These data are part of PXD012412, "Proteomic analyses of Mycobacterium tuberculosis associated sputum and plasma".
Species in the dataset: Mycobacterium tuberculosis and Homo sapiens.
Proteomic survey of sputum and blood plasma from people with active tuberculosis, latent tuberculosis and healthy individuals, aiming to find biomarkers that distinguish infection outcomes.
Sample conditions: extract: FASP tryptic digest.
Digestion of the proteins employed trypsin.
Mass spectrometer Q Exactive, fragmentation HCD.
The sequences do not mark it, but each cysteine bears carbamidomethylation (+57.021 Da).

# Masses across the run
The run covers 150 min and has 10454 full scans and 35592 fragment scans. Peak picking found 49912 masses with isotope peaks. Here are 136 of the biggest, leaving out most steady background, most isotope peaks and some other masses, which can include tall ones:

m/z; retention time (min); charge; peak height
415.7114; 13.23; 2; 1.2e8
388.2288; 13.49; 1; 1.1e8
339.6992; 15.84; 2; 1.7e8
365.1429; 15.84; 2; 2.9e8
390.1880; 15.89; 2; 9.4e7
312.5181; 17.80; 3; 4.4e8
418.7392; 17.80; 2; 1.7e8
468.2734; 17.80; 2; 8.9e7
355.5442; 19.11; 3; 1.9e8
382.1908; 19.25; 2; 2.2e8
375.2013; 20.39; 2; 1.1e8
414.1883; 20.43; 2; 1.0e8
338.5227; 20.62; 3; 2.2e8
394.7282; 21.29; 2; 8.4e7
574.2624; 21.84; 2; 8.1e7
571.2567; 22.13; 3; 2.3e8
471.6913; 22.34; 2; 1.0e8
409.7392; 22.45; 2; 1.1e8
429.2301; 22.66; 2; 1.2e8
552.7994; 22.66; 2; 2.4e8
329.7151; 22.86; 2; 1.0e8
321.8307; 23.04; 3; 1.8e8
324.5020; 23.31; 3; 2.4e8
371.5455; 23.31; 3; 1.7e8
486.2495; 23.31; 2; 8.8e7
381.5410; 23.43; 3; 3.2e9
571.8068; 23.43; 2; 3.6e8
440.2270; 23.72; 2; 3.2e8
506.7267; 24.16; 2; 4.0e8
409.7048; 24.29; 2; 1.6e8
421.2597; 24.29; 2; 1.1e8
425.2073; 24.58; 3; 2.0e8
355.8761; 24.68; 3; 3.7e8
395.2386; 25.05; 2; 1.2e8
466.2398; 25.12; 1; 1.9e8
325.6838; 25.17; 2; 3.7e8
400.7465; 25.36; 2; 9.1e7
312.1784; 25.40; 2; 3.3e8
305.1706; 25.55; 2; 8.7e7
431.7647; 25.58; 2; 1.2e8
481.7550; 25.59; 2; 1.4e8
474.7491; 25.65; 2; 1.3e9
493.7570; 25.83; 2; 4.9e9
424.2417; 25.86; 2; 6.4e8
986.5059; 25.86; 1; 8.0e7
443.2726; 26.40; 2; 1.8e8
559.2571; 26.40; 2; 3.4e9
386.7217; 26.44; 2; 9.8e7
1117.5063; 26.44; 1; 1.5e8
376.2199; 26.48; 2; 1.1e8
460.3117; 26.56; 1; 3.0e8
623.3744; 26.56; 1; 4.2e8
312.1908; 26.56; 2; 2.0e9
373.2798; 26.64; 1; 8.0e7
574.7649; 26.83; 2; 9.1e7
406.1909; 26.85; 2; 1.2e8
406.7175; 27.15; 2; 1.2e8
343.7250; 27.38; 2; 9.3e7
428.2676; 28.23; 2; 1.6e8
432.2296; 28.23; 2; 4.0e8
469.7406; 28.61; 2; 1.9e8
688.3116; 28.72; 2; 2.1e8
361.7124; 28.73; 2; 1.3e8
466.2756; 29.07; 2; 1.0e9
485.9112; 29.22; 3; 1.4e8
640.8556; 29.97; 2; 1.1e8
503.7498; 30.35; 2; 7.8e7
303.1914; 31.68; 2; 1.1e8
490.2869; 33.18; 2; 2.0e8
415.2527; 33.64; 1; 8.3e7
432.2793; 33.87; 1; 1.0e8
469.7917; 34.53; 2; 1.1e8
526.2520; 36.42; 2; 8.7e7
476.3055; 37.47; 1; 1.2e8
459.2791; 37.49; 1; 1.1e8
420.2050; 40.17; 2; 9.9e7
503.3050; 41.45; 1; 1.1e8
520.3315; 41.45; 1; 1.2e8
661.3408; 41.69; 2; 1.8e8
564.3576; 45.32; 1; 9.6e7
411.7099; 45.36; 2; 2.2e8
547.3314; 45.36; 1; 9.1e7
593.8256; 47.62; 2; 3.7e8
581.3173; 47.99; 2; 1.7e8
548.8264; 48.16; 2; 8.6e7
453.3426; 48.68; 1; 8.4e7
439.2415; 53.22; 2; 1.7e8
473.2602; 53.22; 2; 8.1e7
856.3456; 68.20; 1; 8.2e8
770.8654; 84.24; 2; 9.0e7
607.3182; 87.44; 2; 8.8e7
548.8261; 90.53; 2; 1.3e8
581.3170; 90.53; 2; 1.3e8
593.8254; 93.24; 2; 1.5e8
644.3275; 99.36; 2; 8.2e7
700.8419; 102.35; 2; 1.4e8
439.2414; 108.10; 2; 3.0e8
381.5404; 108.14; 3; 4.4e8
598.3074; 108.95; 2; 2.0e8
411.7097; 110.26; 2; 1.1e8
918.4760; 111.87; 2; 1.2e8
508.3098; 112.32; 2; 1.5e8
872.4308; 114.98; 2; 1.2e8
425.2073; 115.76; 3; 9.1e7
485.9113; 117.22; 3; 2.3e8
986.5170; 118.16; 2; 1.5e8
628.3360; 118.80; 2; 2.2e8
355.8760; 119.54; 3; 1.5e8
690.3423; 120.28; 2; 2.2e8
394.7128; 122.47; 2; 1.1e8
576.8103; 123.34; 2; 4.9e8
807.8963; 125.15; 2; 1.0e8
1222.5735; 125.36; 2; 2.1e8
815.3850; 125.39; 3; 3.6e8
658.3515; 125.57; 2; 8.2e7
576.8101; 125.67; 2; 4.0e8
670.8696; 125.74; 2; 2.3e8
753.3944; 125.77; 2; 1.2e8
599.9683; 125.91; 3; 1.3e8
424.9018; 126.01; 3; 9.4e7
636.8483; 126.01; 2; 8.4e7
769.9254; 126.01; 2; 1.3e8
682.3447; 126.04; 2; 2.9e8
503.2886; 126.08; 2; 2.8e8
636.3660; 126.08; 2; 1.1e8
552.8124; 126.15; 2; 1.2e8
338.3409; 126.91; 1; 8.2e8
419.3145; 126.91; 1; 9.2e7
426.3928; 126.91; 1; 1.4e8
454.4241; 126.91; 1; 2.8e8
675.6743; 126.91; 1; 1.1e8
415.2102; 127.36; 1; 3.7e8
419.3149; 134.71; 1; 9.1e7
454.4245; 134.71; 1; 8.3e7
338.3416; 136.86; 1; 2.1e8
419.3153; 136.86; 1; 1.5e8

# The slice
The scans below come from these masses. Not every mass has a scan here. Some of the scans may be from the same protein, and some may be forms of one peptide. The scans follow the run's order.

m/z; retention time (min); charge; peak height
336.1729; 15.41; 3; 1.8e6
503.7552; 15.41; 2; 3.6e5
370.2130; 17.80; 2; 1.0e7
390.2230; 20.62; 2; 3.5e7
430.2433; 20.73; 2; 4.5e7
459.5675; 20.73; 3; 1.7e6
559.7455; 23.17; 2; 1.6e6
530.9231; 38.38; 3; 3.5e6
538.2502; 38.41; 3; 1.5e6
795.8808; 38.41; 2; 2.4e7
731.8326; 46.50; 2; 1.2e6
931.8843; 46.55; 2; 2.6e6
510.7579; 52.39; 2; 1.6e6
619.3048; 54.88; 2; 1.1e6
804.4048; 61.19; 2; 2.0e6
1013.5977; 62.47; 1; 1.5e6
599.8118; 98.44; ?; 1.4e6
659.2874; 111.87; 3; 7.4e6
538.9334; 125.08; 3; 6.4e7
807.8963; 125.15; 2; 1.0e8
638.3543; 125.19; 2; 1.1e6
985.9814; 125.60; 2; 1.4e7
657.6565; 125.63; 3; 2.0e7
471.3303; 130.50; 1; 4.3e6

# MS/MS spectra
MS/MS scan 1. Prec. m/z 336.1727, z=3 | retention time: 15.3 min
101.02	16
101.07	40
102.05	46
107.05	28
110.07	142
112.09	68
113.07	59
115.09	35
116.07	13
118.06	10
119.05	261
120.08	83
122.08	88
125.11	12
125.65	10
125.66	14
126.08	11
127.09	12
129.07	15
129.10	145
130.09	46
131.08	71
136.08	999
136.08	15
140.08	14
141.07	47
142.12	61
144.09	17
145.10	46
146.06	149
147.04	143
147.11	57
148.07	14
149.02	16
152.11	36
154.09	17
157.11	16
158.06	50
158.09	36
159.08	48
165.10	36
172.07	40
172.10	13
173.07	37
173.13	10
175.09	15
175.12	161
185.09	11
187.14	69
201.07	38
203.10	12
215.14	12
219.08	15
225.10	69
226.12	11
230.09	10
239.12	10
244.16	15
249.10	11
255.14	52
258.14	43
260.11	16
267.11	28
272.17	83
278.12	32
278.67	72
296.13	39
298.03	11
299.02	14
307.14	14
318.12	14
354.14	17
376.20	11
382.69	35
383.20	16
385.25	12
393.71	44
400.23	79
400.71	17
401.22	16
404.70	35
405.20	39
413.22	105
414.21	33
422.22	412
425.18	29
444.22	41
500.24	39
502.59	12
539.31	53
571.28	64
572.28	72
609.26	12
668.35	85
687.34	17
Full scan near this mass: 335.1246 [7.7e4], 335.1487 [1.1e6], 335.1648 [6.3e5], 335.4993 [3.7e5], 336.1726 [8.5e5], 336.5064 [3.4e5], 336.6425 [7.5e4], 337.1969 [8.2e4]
Assignment: YGTERQPR (0.99)
What each peak is: 136.08 [Y immonium], 422.22 [y7++], 175.12 [y1], 413.22 [y7-H2O++], 668.35 [y5-NH3], 272.17 [y2], 400.23 [y3], 278.67 [y4++], 131.08 [internal GT-CO], 112.09 [R-NH3 immonium], 539.31 [y4-NH3], 255.14 [y2-NH3], 159.08 [internal GT], 141.07 [internal GT-H2O], 102.05 [E immonium], 393.71 [y6++], 444.22 [internal GTER], 101.07 [Q immonium], 158.09 [y1-NH3], 414.21 [internal ERQ], 383.20 [y3-NH3], 157.11 [y1-H2O], 226.12 [internal QP]

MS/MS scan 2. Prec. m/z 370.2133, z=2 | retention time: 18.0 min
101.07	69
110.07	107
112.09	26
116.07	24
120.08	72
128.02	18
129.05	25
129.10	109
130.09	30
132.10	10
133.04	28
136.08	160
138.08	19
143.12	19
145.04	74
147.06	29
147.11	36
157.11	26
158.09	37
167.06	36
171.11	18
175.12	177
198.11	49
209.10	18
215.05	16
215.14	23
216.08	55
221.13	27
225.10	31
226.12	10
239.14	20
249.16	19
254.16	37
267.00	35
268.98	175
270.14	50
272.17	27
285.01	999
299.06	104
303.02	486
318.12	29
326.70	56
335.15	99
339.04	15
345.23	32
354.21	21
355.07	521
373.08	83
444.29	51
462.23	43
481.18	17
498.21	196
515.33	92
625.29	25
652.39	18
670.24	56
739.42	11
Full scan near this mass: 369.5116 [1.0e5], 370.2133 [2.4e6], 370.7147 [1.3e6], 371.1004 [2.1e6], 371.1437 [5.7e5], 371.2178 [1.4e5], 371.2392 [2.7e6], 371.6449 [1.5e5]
Assignment: SHAVVAR (0.70)
What each peak is: 175.12 [y1], 110.07 [H immonium], 515.33 [y5], 326.70 [y6++], 444.29 [y4], 158.09 [y1-NH3], 345.23 [y3], 225.10 [b2], 157.11 [y1-H2O], 112.09 [R-NH3 immonium], 652.39 [y6], 739.42 [p]

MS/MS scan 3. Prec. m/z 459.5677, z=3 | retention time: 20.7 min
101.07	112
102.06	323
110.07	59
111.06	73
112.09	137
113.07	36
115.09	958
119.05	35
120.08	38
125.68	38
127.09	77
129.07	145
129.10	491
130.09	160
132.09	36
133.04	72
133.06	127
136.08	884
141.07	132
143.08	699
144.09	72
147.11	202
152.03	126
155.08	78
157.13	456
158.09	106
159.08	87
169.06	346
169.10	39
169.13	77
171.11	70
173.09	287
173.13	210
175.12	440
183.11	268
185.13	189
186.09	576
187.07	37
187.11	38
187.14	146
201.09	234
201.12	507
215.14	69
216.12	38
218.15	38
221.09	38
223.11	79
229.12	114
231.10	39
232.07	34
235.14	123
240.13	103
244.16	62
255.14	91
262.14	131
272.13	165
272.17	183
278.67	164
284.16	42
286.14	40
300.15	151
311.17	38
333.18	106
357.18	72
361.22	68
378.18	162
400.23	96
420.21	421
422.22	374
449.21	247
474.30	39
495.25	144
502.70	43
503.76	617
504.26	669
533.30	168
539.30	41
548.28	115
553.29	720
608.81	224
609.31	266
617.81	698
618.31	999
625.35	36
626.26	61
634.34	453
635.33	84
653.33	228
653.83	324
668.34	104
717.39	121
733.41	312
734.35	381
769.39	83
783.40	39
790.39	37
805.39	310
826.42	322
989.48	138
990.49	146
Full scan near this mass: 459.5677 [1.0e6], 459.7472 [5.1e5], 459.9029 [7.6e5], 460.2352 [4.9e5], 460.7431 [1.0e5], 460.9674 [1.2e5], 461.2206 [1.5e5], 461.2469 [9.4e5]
Against scan 1, the neutral mass is about 370.18 Da heavier. Shared peaks include that scan's y1, y2, y3, y4++ and y7++.
Assignment: AAEVYGTERQPR (0.99)
What each peak is: 618.31 [y10++ M+1], 115.09 [a2], 136.08 [Y immonium], 553.29 [y9++], 143.08 [b2], 617.81 [y10++], 504.26 [y8++ M+1], 503.76 [y8++], 175.12 [y1], 422.22 [y7++], 653.83 [y11++ M+1], 102.06 [E immonium], 826.42 [y7-NH3], 609.31 [y10-H2O++ M+1], 653.33 [y11++], 608.81 [y10-H2O++], 272.17 [y2], 272.13 [b3], 278.67 [y4++], 300.15 [internal AEV], 990.49 [y8-NH3 M+1], 495.25 [y8-NH3++], 989.48 [y8-NH3], 112.09 [R-NH3 immonium], 101.07 [Q immonium], 158.09 [y1-NH3], 668.34 [y5-NH3], 400.23 [y3], 255.14 [y2-NH3], 769.39 [y6-NH3], 144.09 [b2 M+1], 539.30 [y4-NH3]

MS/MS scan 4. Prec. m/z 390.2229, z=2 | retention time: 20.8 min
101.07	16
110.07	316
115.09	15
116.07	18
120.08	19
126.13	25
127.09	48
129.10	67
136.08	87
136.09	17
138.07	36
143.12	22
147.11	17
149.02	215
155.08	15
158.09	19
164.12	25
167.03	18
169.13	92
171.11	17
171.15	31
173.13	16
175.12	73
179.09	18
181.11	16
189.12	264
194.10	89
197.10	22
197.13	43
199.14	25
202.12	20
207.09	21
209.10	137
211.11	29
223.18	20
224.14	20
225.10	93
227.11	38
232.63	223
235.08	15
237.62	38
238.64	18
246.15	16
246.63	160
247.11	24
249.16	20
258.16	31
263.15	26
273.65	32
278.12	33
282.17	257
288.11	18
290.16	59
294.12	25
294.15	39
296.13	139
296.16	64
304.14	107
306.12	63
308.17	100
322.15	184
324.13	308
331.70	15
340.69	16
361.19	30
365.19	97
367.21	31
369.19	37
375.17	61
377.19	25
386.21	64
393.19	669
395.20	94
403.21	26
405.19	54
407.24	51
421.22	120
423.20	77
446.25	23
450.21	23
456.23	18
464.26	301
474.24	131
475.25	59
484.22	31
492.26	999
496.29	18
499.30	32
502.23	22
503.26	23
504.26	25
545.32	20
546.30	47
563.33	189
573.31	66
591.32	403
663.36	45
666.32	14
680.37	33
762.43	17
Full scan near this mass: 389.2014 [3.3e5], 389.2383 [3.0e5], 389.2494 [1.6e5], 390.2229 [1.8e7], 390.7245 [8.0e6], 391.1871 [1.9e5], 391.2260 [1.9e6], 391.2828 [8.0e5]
Assignment: VPSHAVVA (0.95)
What each peak is: 492.26 [b5], 393.19 [internal PSHA], 591.32 [b6], 110.07 [H immonium], 464.26 [a5], 189.12 [y2], 563.33 [a6], 322.15 [internal PSH], 246.63 [b5++], 296.13 [internal SHA], 474.24 [b5-H2O], 421.22 [b4], 304.14 [internal PSH-H2O], 308.17 [internal HAV], 395.20 [internal SHAV], 169.13 [a2], 573.31 [b6-H2O], 296.16 [b6++], 407.24 [internal HAVV], 197.13 [b2], 278.12 [internal SHA-H2O], 680.37 [y7], 211.11 [b4++], 403.21 [b4-H2O], 496.29 [y5], 171.11 [y2-H2O], 340.69 [y7++]

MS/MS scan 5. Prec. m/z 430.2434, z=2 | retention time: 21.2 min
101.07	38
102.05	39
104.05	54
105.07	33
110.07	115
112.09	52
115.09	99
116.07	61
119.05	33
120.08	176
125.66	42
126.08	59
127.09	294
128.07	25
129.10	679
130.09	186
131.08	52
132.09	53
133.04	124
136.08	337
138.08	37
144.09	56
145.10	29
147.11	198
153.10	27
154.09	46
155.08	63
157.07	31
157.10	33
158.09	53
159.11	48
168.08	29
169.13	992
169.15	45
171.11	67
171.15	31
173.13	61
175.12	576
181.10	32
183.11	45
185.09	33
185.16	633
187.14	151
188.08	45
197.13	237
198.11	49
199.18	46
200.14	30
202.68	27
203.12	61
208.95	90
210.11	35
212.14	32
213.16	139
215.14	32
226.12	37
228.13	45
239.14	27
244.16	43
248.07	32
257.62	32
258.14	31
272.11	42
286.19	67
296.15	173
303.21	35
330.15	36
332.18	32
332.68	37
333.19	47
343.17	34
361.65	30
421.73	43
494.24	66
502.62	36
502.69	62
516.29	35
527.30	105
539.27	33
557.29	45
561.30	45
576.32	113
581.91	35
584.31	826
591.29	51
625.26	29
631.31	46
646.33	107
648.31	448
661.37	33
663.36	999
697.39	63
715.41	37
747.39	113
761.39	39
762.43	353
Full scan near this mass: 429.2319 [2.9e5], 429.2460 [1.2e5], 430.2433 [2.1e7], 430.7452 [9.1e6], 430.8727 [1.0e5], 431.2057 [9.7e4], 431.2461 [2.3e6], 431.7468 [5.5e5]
Assignment: PVSCIKR (0.95)
What each peak is: 663.36 [y5], 169.13 [a2], 175.12 [y1], 762.43 [y6], 197.13 [b2], 133.04 [C(cam) immonium], 576.32 [y4], 646.33 [y5-NH3], 286.19 [y2-NH3], 158.09 [y1-NH3], 112.09 [R-NH3 immonium], 421.73 [p-NH3++], 303.21 [y2], 539.27 [b5-H2O], 332.18 [y5++]

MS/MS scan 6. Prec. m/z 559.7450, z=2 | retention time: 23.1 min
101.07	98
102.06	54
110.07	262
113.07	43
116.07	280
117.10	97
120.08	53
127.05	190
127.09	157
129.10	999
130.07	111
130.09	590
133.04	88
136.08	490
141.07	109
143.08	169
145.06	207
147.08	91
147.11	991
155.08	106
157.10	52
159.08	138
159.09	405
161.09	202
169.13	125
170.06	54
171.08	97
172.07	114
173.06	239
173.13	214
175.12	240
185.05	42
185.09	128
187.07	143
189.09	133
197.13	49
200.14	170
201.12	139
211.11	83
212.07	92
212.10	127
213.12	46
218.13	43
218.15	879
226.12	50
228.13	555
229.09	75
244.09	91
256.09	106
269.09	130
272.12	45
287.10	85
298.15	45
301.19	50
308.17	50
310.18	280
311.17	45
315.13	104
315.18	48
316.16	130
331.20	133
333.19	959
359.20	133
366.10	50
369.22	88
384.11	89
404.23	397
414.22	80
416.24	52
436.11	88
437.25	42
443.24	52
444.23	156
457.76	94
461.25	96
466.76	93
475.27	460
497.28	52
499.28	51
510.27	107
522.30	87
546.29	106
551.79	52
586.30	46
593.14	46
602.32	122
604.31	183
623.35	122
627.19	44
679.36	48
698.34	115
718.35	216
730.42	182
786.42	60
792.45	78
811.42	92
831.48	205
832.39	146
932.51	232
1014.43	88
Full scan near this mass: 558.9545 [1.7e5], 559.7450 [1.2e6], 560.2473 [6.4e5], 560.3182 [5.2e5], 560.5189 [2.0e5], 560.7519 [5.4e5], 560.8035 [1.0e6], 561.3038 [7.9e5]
Assignment: DGNNNEAWAK (0.99)
What each peak is: 129.10 [y1-H2O], 147.11 [y1], 218.15 [y2], 130.09 [y1-NH3], 475.27 [y4], 159.09 [W immonium], 404.23 [y3], 173.06 [b2], 718.35 [y6], 145.06 [a2], 604.31 [y5], 200.14 [y2-H2O], 832.39 [y7], 201.12 [y2-NH3], 269.09 [b3-H2O], 315.13 [internal NEA], 384.11 [b4-NH3], 287.10 [b3], 102.06 [E immonium], 586.30 [y5-H2O], 627.19 [b6-NH3]

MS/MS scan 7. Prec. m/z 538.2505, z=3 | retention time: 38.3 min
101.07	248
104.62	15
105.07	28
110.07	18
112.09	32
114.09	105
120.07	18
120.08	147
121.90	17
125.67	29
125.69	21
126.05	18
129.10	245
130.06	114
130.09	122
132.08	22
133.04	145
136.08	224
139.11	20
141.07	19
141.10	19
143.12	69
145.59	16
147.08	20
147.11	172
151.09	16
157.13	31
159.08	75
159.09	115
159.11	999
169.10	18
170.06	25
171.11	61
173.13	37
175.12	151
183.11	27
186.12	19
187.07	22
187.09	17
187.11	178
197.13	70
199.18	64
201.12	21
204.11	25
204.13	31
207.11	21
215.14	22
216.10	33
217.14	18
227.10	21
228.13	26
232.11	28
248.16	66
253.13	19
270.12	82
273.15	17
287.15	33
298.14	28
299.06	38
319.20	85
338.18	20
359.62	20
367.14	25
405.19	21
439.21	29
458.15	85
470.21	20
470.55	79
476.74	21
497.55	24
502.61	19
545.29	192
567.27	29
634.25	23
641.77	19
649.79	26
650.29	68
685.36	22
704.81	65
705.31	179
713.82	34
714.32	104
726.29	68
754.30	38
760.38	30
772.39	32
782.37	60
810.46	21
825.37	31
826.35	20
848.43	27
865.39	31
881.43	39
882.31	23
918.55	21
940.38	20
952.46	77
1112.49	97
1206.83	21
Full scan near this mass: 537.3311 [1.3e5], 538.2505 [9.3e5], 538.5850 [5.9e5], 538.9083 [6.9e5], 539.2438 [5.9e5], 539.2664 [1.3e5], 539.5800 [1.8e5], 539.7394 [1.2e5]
Assignment: no reliable match

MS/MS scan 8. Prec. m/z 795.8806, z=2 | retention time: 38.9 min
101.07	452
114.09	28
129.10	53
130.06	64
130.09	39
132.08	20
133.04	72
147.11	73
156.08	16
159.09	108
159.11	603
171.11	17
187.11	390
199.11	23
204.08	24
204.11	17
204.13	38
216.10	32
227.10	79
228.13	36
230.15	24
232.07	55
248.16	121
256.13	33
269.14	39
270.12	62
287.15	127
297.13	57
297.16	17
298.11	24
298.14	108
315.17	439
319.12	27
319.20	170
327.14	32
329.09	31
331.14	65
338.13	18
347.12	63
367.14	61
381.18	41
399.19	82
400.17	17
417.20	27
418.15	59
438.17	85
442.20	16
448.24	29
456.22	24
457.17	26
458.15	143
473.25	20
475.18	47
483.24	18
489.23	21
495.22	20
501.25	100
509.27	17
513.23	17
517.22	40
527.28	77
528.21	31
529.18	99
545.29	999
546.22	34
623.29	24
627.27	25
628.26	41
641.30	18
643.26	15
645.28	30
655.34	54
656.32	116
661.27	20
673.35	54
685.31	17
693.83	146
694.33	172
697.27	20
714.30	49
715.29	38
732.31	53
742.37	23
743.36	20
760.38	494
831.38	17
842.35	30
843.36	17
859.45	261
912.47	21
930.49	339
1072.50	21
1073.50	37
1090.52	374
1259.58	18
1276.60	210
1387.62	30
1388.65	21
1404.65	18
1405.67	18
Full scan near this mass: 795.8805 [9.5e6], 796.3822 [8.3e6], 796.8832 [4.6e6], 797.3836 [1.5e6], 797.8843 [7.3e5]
Assignment: SVQWCAVSQPEATK (0.99)
What each peak is: 545.29 [y5], 159.11 [a2], 760.38 [y7], 101.07 [Q immonium], 315.17 [b3], 187.11 [b2], 1090.52 [y10], 930.49 [y9], 859.45 [y8], 1276.60 [y11], 694.33 [y12-H2O++ M+1], 319.20 [y3], 693.83 [y12-H2O++], 248.16 [y2], 656.32 [y6-NH3], 298.14 [b3-NH3], 159.09 [W immonium], 501.25 [b4], 399.19 [internal PEAT], 227.10 [internal PE], 527.28 [y5-H2O], 147.11 [y1], 133.04 [C(cam) immonium], 331.14 [internal CAV], 347.12 [internal WC], 418.15 [internal WCA], 232.07 [internal CA], 655.34 [y6-H2O], 673.35 [y6], 129.10 [y1-H2O], 732.31 [b6], 714.30 [b6-H2O], 475.18 [internal QWC], 517.22 [internal WCAV], 130.09 [y1-NH3], 1073.50 [y10-NH3], 228.13 [internal VQ], 216.10 [internal SQ], 1387.62 [y12-NH3], 448.24 [y4], 319.12 [internal WC-CO], 204.08 [internal CA-CO], 230.15 [y2-H2O], 742.37 [y7-H2O], 199.11 [internal PE-CO], 912.47 [y9-H2O], 1072.50 [y10-H2O], 661.27 [b5], 743.36 [y7-NH3], 473.25 [a4], 483.24 [b4-H2O], 1404.65 [y12], 171.11 [internal AV], 831.38 [b7], 643.26 [b5-H2O]

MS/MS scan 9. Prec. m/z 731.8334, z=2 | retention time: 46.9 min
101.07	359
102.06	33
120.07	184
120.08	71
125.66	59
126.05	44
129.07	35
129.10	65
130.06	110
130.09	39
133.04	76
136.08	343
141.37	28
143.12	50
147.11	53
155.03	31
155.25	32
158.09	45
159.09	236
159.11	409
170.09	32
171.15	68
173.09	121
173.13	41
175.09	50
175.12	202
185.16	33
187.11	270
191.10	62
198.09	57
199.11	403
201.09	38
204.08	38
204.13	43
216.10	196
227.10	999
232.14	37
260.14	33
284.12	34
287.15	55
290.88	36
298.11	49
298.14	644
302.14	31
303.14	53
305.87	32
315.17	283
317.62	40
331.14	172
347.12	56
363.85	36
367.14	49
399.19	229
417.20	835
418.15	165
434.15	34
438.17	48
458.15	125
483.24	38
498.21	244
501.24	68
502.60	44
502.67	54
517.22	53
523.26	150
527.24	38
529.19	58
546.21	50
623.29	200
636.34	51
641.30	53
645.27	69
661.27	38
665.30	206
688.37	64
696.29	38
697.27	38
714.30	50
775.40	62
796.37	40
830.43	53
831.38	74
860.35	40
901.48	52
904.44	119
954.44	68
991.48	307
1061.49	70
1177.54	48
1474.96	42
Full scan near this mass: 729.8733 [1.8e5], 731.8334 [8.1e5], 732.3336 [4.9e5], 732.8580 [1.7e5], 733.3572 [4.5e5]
Compared with scan 8, the neutral mass is about 128.09 Da lighter. Recurring here: scan 8's b2, b3, b4, b5 and b7. Shifted by that mass: scan 8's y2 to 120.07 (y1 here), y3 to 191.10 (y2 here), y5 to 417.20 (y4 here).
Assignment: SVQWCAVSQPEAT (0.99)
What each peak is: 417.20 [y4], 298.14 [b3-NH3], 159.11 [a2], 101.07 [Q immonium], 315.17 [b3], 187.11 [b2], 159.09 [W immonium], 399.19 [y4-H2O], 120.07 [y1], 331.14 [internal CAV], 418.15 [internal WCA], 173.09 [y2-H2O], 133.04 [C(cam) immonium], 831.38 [b7], 501.24 [b4], 191.10 [y2], 517.22 [internal WCAV], 546.21 [internal QWCA], 714.30 [b6-H2O], 661.27 [b5], 483.24 [b4-H2O], 527.24 [y5-H2O], 102.06 [y1-H2O], 302.14 [y3-H2O]

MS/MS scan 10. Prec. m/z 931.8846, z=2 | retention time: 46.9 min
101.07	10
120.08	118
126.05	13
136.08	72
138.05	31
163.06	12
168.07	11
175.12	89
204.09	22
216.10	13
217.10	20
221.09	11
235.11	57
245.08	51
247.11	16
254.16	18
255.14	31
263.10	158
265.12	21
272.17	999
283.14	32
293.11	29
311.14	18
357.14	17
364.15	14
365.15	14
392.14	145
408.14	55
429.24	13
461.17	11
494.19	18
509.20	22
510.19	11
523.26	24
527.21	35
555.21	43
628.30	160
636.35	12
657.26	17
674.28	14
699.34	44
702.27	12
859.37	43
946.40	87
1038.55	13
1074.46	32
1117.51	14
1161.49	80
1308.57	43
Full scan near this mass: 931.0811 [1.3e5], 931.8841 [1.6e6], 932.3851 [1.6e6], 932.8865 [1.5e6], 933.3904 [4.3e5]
Assignment: FDEYFSQSCAPGSDPR (0.99)
What each peak is: 272.17 [y2], 628.30 [y6], 263.10 [b2], 392.14 [b3], 120.08 [F immonium], 175.12 [y1], 946.40 [y9], 1161.49 [y11], 136.08 [Y immonium], 235.11 [a2], 408.14 [internal DEY], 245.08 [internal DE], 699.34 [y7], 1308.57 [y12], 859.37 [y8], 555.21 [b4], 527.21 [a4], 283.14 [internal YF-CO], 1074.46 [y10], 255.14 [y2-NH3], 293.11 [internal EY], 265.12 [internal EY-CO], 311.14 [internal YF], 254.16 [y2-H2O], 357.14 [internal PGSD], 674.28 [a5], 364.15 [a3], 216.10 [internal SQ], 702.27 [b5], 101.07 [Q immonium]

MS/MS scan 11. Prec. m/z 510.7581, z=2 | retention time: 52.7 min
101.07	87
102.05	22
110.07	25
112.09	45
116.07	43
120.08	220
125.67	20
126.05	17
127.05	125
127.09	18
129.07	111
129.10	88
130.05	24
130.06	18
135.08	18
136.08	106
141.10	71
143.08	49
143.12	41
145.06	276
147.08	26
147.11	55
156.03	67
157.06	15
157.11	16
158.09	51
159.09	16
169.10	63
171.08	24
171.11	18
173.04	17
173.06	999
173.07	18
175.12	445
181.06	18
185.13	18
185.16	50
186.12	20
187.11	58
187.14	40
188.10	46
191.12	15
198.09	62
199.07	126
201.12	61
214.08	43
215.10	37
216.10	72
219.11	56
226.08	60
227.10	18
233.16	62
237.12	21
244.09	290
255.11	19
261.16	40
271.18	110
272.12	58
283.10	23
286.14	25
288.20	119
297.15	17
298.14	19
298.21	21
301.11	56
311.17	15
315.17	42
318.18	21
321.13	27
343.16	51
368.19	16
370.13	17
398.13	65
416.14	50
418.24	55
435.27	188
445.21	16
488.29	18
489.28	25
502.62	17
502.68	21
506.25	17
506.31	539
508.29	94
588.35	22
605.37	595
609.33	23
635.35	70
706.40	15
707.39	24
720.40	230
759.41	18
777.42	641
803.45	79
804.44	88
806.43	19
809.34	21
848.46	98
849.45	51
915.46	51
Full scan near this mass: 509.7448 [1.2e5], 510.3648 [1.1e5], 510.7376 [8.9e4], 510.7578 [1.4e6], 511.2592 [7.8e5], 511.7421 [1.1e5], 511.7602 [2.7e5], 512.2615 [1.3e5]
Assignment: DGAGDVAFIR (0.99)
What each peak is: 173.06 [b2], 777.42 [y7], 605.37 [y5], 506.31 [y4], 175.12 [y1], 244.09 [b3], 145.06 [a2], 720.40 [y6], 120.08 [F immonium], 435.27 [y3], 288.20 [y2], 129.07 [internal GA], 271.18 [y2-NH3], 848.46 [y8], 101.07 [internal GA-CO], 216.10 [a3], 398.13 [b5-H2O], 233.16 [internal FI-CO], 226.08 [b3-H2O], 187.11 [internal DV-CO], 272.12 [internal GDV], 301.11 [b4], 219.11 [internal AF], 418.24 [y3-NH3], 158.09 [y1-NH3], 416.14 [b5], 112.09 [R-NH3 immonium], 143.12 [internal VA-CO], 261.16 [internal FI], 215.10 [internal DV], 489.28 [y4-NH3], 286.14 [internal DVA], 283.10 [b4-H2O], 588.35 [y5-NH3], 318.18 [internal VAF], 759.41 [y7-H2O], 171.11 [internal VA], 157.11 [y1-H2O], 191.12 [internal AF-CO]

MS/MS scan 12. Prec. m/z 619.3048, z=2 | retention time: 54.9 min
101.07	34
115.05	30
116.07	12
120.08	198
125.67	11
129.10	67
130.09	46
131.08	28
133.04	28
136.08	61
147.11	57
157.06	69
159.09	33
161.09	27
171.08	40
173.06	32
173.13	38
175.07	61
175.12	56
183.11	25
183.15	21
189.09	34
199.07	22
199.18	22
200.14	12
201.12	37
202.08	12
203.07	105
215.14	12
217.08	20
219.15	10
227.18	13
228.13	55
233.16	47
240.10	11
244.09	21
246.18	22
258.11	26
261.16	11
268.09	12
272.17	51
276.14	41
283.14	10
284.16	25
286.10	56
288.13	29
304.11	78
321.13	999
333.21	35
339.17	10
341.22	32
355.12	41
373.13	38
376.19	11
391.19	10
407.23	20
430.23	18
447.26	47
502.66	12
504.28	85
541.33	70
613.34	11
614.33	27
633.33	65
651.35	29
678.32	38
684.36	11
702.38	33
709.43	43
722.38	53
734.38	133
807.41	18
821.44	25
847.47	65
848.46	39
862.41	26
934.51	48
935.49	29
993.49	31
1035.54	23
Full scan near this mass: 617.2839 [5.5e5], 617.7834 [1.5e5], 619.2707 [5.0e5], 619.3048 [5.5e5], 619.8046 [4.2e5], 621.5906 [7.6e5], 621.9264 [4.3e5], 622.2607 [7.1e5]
Assignment: SDTSLTWNSVK (0.99)
What each peak is: 734.38 [y6], 203.07 [b2], 304.11 [b3], 129.10 [y1-H2O], 633.33 [y5], 847.47 [y7], 175.07 [a2], 147.11 [y1], 286.10 [b3-H2O], 934.51 [y8], 447.26 [y4], 130.09 [y1-NH3], 373.13 [b4-H2O], 333.21 [y3], 159.09 [W immonium], 1035.54 [y9], 246.18 [y2], 430.23 [y4-NH3]

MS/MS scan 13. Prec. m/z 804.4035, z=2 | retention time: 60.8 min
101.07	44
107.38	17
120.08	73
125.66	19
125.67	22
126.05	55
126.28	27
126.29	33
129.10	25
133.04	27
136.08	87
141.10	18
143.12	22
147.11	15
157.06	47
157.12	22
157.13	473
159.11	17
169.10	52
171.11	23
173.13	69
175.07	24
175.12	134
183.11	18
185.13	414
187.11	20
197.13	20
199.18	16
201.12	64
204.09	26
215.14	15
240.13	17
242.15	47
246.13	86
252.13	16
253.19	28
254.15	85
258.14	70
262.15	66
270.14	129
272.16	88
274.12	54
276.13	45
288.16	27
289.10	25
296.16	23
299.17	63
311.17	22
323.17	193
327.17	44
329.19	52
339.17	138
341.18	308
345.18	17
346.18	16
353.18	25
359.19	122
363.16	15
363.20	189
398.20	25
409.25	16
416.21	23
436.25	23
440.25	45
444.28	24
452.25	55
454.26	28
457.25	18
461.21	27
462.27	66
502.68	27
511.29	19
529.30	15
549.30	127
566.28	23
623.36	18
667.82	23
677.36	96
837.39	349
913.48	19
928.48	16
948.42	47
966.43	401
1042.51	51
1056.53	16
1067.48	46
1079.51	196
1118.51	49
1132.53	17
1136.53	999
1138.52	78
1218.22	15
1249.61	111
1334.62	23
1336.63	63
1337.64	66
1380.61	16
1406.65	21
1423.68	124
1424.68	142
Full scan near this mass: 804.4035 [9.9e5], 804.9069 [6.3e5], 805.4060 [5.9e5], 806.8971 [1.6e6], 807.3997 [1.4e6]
Assignment: AISSIGLECQSVTSR (0.99)
What each peak is: 1136.53 [y10], 157.13 [a2], 185.13 [b2], 966.43 [y8], 837.39 [y7], 341.18 [b4-H2O], 1079.51 [y9], 363.20 [y3], 1424.68 [y13 M+1], 175.12 [y1], 270.14 [internal ISS-H2O], 549.30 [y5], 1423.68 [y13], 359.19 [b4], 1249.61 [y11], 677.36 [y6], 272.16 [b3], 254.15 [b3-H2O], 258.14 [internal SIG], 173.13 [internal IS-CO], 262.15 [y2], 462.27 [y4], 201.12 [internal IS], 169.10 [internal SV-H2O], 157.06 [internal SS-H2O], 948.42 [y8-H2O], 101.07 [Q immonium], 454.26 [b5-H2O], 133.04 [C(cam) immonium], 288.16 [internal ISS], 289.10 [internal CQ], 175.07 [internal SS], 171.11 [internal IG], 416.21 [internal QSVT], 143.12 [internal IG-CO], 1406.65 [y13-NH3], 187.11 [internal SV], 511.29 [b6-H2O], 183.11 [internal IS-H2O], 240.13 [internal SIG-H2O], 345.18 [internal SSIG], 159.11 [internal SV-CO], 529.30 [b6]

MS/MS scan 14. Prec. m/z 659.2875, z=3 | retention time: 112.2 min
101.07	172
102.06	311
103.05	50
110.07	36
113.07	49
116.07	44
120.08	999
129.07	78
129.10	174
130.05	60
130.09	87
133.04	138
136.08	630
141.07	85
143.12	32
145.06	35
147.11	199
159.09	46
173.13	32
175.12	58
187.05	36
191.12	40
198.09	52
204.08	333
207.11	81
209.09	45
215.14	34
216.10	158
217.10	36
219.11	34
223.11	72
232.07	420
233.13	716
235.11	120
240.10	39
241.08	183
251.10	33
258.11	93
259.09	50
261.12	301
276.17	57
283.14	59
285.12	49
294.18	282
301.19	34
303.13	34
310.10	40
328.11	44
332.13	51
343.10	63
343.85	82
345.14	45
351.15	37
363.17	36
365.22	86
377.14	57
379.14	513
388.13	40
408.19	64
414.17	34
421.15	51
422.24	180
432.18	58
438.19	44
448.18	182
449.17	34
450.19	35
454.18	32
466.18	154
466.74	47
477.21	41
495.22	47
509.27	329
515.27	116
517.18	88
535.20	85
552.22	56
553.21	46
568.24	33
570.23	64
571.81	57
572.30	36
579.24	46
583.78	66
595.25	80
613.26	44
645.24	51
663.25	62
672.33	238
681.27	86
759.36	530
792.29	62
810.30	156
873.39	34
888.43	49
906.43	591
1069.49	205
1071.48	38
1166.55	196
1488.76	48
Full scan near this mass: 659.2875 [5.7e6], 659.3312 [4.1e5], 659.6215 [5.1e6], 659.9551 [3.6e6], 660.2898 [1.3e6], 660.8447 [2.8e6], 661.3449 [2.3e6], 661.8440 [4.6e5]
Assignment: CAFSSQEPYFSYSGAFK (0.99)
What each peak is: 120.08 [F immonium], 233.13 [internal PY-CO], 136.08 [Y immonium], 906.43 [y8], 759.36 [y7], 379.14 [b3], 232.07 [b2], 204.08 [a2], 509.27 [y5], 102.06 [E immonium], 261.12 [internal PY], 294.18 [y2], 672.33 [y6], 1069.49 [y9], 147.11 [y1], 1166.55 [y10], 422.24 [y4], 129.10 [y1-H2O], 101.07 [Q immonium], 216.10 [internal SQ], 810.30 [b7], 466.18 [b4], 133.04 [a1], 235.11 [internal FS], 258.11 [internal QE], 130.09 [y1-NH3], 681.27 [b6], 365.22 [y3], 535.20 [b5-H2O], 207.11 [internal FS-CO], 129.07 [internal GA], 223.11 [internal SY-CO], 583.78 [y10++], 408.19 [internal PYF], 792.29 [b7-H2O], 663.25 [b6-H2O], 276.17 [y2-H2O], 198.09 [internal SQ-H2O], 888.43 [y8-H2O], 285.12 [internal SSQ-H2O], 495.22 [internal PYFS], 553.21 [b5], 345.14 [internal SQE], 191.12 [internal AF-CO], 240.10 [internal QE-H2O], 351.15 [a3], 363.17 [internal SGAF], 217.10 [internal FS-H2O], 145.06 [internal SG], 450.19 [internal FSSQ], 219.11 [internal AF], 303.13 [internal SSQ], 251.10 [internal SY]

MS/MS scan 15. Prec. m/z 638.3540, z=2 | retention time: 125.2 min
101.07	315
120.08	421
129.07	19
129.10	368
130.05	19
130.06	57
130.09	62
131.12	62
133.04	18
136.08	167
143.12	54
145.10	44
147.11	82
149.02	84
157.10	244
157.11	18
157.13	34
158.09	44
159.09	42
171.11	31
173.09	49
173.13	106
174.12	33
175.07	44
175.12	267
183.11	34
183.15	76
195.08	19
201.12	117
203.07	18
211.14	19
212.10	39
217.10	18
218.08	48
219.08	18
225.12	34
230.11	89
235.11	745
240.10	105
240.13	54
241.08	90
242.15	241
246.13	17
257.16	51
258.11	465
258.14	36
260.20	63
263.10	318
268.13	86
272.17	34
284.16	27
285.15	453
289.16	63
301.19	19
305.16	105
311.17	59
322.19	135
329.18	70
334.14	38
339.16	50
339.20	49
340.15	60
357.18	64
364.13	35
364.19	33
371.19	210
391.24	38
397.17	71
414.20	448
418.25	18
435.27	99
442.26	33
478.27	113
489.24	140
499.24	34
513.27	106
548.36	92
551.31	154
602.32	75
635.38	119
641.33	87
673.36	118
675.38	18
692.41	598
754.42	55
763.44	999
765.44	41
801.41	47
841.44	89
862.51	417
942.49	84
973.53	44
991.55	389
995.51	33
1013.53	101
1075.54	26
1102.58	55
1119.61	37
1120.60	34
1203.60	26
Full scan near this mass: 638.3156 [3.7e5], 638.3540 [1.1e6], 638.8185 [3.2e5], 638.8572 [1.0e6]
Assignment: [Carbamyl]-IQEVAGSLIFR (0.85)
What each peak is: 763.44 [y7], 692.41 [y6], 258.11 [internal QE], 285.15 [b2], 414.20 [b3], 120.08 [F immonium], 862.51 [y8], 991.55 [y9], 129.10 [a1], 101.07 [Q immonium], 175.12 [y1], 157.10 [b1], 551.31 [y10-H2O++], 322.19 [y2], 635.38 [y5], 201.12 [internal SL], 173.13 [internal SL-CO], 513.27 [b4], 240.10 [internal QE-H2O], 305.16 [y2-NH3], 435.27 [y3], 548.36 [y4], 230.11 [internal QE-CO], 841.44 [b8], 268.13 [b2-NH3], 397.17 [b3-NH3], 329.18 [internal AGSL], 357.18 [internal QEV], 1102.58 [y10-NH3], 143.12 [internal VA-CO], 240.13 [internal GSL-H2O], 257.16 [a2], 339.16 [internal QEV-H2O], 158.09 [y1-NH3], 1119.61 [y10], 258.14 [internal GSL], 183.11 [internal SL-H2O], 171.11 [internal VA], 129.07 [internal AG], 157.11 [y1-H2O], 418.25 [y3-NH3], 675.38 [y6-NH3]

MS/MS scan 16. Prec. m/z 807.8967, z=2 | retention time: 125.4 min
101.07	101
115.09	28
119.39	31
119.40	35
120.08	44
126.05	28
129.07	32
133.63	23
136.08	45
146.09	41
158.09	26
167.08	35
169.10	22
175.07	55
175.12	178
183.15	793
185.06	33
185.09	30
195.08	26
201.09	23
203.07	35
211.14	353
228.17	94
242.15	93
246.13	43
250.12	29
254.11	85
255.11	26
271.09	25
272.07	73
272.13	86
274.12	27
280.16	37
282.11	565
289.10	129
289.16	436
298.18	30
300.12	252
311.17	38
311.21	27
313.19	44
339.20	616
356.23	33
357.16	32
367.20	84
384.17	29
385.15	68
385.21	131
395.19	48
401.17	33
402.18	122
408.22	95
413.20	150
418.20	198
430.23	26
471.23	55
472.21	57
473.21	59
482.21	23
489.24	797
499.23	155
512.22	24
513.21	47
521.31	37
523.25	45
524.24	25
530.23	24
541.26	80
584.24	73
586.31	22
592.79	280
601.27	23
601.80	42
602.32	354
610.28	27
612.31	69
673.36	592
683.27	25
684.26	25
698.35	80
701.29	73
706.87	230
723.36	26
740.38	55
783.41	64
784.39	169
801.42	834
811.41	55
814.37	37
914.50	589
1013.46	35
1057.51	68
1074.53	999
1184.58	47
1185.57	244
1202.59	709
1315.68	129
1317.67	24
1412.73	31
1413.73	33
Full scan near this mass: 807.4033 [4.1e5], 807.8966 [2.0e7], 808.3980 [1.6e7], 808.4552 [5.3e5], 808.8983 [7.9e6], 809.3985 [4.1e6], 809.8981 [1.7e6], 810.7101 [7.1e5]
Assignment: DSPIQCIQAIAENR (0.99)
What each peak is: 1074.53 [y9], 801.42 [y7], 489.24 [y4], 183.15 [internal PI-CO], 1202.59 [y10], 339.20 [internal PIQ], 673.36 [y6], 914.50 [y8], 282.11 [b3-H2O], 289.16 [y2], 602.32 [y5], 211.14 [internal PI], 592.79 [y10-H2O++], 300.12 [b3], 1185.57 [y10-NH3], 706.87 [y12++], 418.20 [y3], 175.12 [y1], 784.39 [y7-NH3], 499.23 [internal PIQC], 413.20 [b4], 385.21 [a4], 289.10 [internal QC], 1315.68 [y11], 402.18 [internal IQC], 101.07 [Q immonium], 242.15 [internal IQ], 272.13 [y2-NH3], 698.35 [y12-NH3++], 541.26 [b5], 701.29 [b6], 612.31 [internal PIQCI], 1057.51 [y9-NH3], 783.41 [y7-H2O], 473.21 [internal CIQA], 472.21 [y4-NH3], 740.38 [internal PIQCIQ], 471.23 [y4-H2O], 175.07 [a2], 395.19 [b4-H2O], 1184.58 [y10-H2O], 523.25 [b5-H2O], 313.19 [internal IQA], 246.13 [internal CI-CO], 601.80 [y10++], 280.16 [internal SPI-H2O], 814.37 [b7], 1013.46 [b9], 167.08 [internal SP-H2O], 203.07 [b2], 401.17 [y3-NH3], 185.06 [b2-H2O], 1413.73 [y12 M+1], 1412.73 [y12], 298.18 [internal SPI], 185.09 [internal SP], 274.12 [internal CI], 158.09 [y1-NH3], 684.26 [b6-NH3], 524.24 [b5-NH3], 201.09 [internal AE]

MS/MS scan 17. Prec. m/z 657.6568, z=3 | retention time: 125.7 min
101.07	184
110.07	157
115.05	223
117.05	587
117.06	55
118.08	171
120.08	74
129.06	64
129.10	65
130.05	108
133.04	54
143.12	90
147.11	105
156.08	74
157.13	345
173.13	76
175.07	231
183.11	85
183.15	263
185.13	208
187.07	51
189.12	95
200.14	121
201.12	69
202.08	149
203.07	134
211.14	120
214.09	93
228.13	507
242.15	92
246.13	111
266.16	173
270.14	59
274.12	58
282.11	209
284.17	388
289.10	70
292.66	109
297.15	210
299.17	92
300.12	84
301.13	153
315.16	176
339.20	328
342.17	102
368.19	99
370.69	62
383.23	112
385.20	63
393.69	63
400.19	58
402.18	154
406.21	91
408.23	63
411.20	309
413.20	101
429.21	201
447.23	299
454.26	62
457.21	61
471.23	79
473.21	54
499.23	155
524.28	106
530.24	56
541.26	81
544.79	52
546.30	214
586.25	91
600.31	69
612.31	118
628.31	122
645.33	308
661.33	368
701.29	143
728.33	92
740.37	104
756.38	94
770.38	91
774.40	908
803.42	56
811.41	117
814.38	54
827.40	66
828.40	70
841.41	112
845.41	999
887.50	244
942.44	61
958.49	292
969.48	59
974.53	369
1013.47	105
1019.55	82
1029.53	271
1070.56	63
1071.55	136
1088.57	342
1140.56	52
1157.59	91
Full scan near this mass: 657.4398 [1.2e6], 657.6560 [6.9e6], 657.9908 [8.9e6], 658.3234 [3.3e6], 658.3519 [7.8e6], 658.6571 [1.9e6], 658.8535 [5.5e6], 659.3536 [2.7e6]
Against scan 16, the neutral mass is about 356.17 Da heavier. The peaks in common include that scan's b2, b3, b4, b5, b6, b7 and b9. Moved by the same mass: that scan's y2 to 645.33 (y6 here), y4 to 845.41 (y8 here), y5 to 958.49 (y9 here), y6 to 1029.53 (y10 here), y7 to 1157.59 (y11 here).
Assignment: DSPIQCIQAIAENRADAV (0.99)
What each peak is: 845.41 [y8], 339.20 [internal PIQ], 645.33 [y6], 958.49 [y9], 1029.53 [y10], 175.07 [a2], 282.11 [b3-H2O], 101.07 [Q immonium], 118.08 [y1], 499.23 [internal PIQC], 402.18 [internal IQC], 701.29 [b6], 203.07 [b2], 628.31 [y6-NH3], 612.31 [internal PIQCI], 1013.47 [b9], 740.37 [internal PIQCIQ], 413.20 [b4], 189.12 [y2], 1157.59 [y11], 300.12 [b3], 541.26 [b5], 471.23 [y9-NH3++], 828.40 [y8-H2O M+1], 827.40 [y8-H2O], 385.20 [a4], 942.44 [b8], 457.21 [internal NRAD], 400.19 [internal ENR], 530.24 [internal QCIQ], 473.21 [internal CIQA], 814.38 [b7], 1140.56 [y11-NH3]

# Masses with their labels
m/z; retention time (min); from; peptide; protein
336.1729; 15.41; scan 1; YGTERQPR; LTF
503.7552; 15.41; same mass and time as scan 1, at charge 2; YGTERQPR; LTF
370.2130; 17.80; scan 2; SHAVVAR (uncertain); LTF, if the peptide is right
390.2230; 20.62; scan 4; VPSHAVVA; LTF
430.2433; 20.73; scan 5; PVSCIKR; LTF
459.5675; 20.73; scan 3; AAEVYGTERQPR; LTF
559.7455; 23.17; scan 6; DGNNNEAWAK; LTF
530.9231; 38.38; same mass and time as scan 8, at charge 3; SVQWCAVSQPEATK; LTF
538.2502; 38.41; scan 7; no label; -
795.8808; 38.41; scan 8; SVQWCAVSQPEATK; LTF
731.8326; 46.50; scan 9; SVQWCAVSQPEAT; LTF
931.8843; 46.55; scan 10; FDEYFSQSCAPGSDPR; LTF
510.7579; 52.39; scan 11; DGAGDVAFIR; LTF
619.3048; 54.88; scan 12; SDTSLTWNSVK; LTF
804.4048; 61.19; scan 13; AISSIGLECQSVTSR; RETN
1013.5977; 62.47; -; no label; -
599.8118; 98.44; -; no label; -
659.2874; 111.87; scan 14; CAFSSQEPYFSYSGAFK; LTF
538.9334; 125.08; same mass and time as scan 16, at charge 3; DSPIQCIQAIAENR; LTF
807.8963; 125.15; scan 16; DSPIQCIQAIAENR; LTF
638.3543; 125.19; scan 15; [Carbamyl]-IQEVAGSLIFR; RETN
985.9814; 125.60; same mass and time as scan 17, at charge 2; DSPIQCIQAIAENRADAV; LTF
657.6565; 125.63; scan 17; DSPIQCIQAIAENRADAV; LTF
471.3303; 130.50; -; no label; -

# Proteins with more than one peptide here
- Scans 1, 3, 4, 5, 6, 8, 9, 10, 11, 12, 14, 16 and 17: 13 peptides of Lactotransferrin (LTF, P02788). These scans cover residues 24-37, 52-76, 97-108, 200-216, 220-229, 269-276, 463-473, 504-519 and 574-583 of its 710 residues. Scan 2 may belong here too.
- Scans 13 and 15: 2 peptides of Resistin (RETN, Q9HD89). These scans cover residues 32-57 of its 108 residues.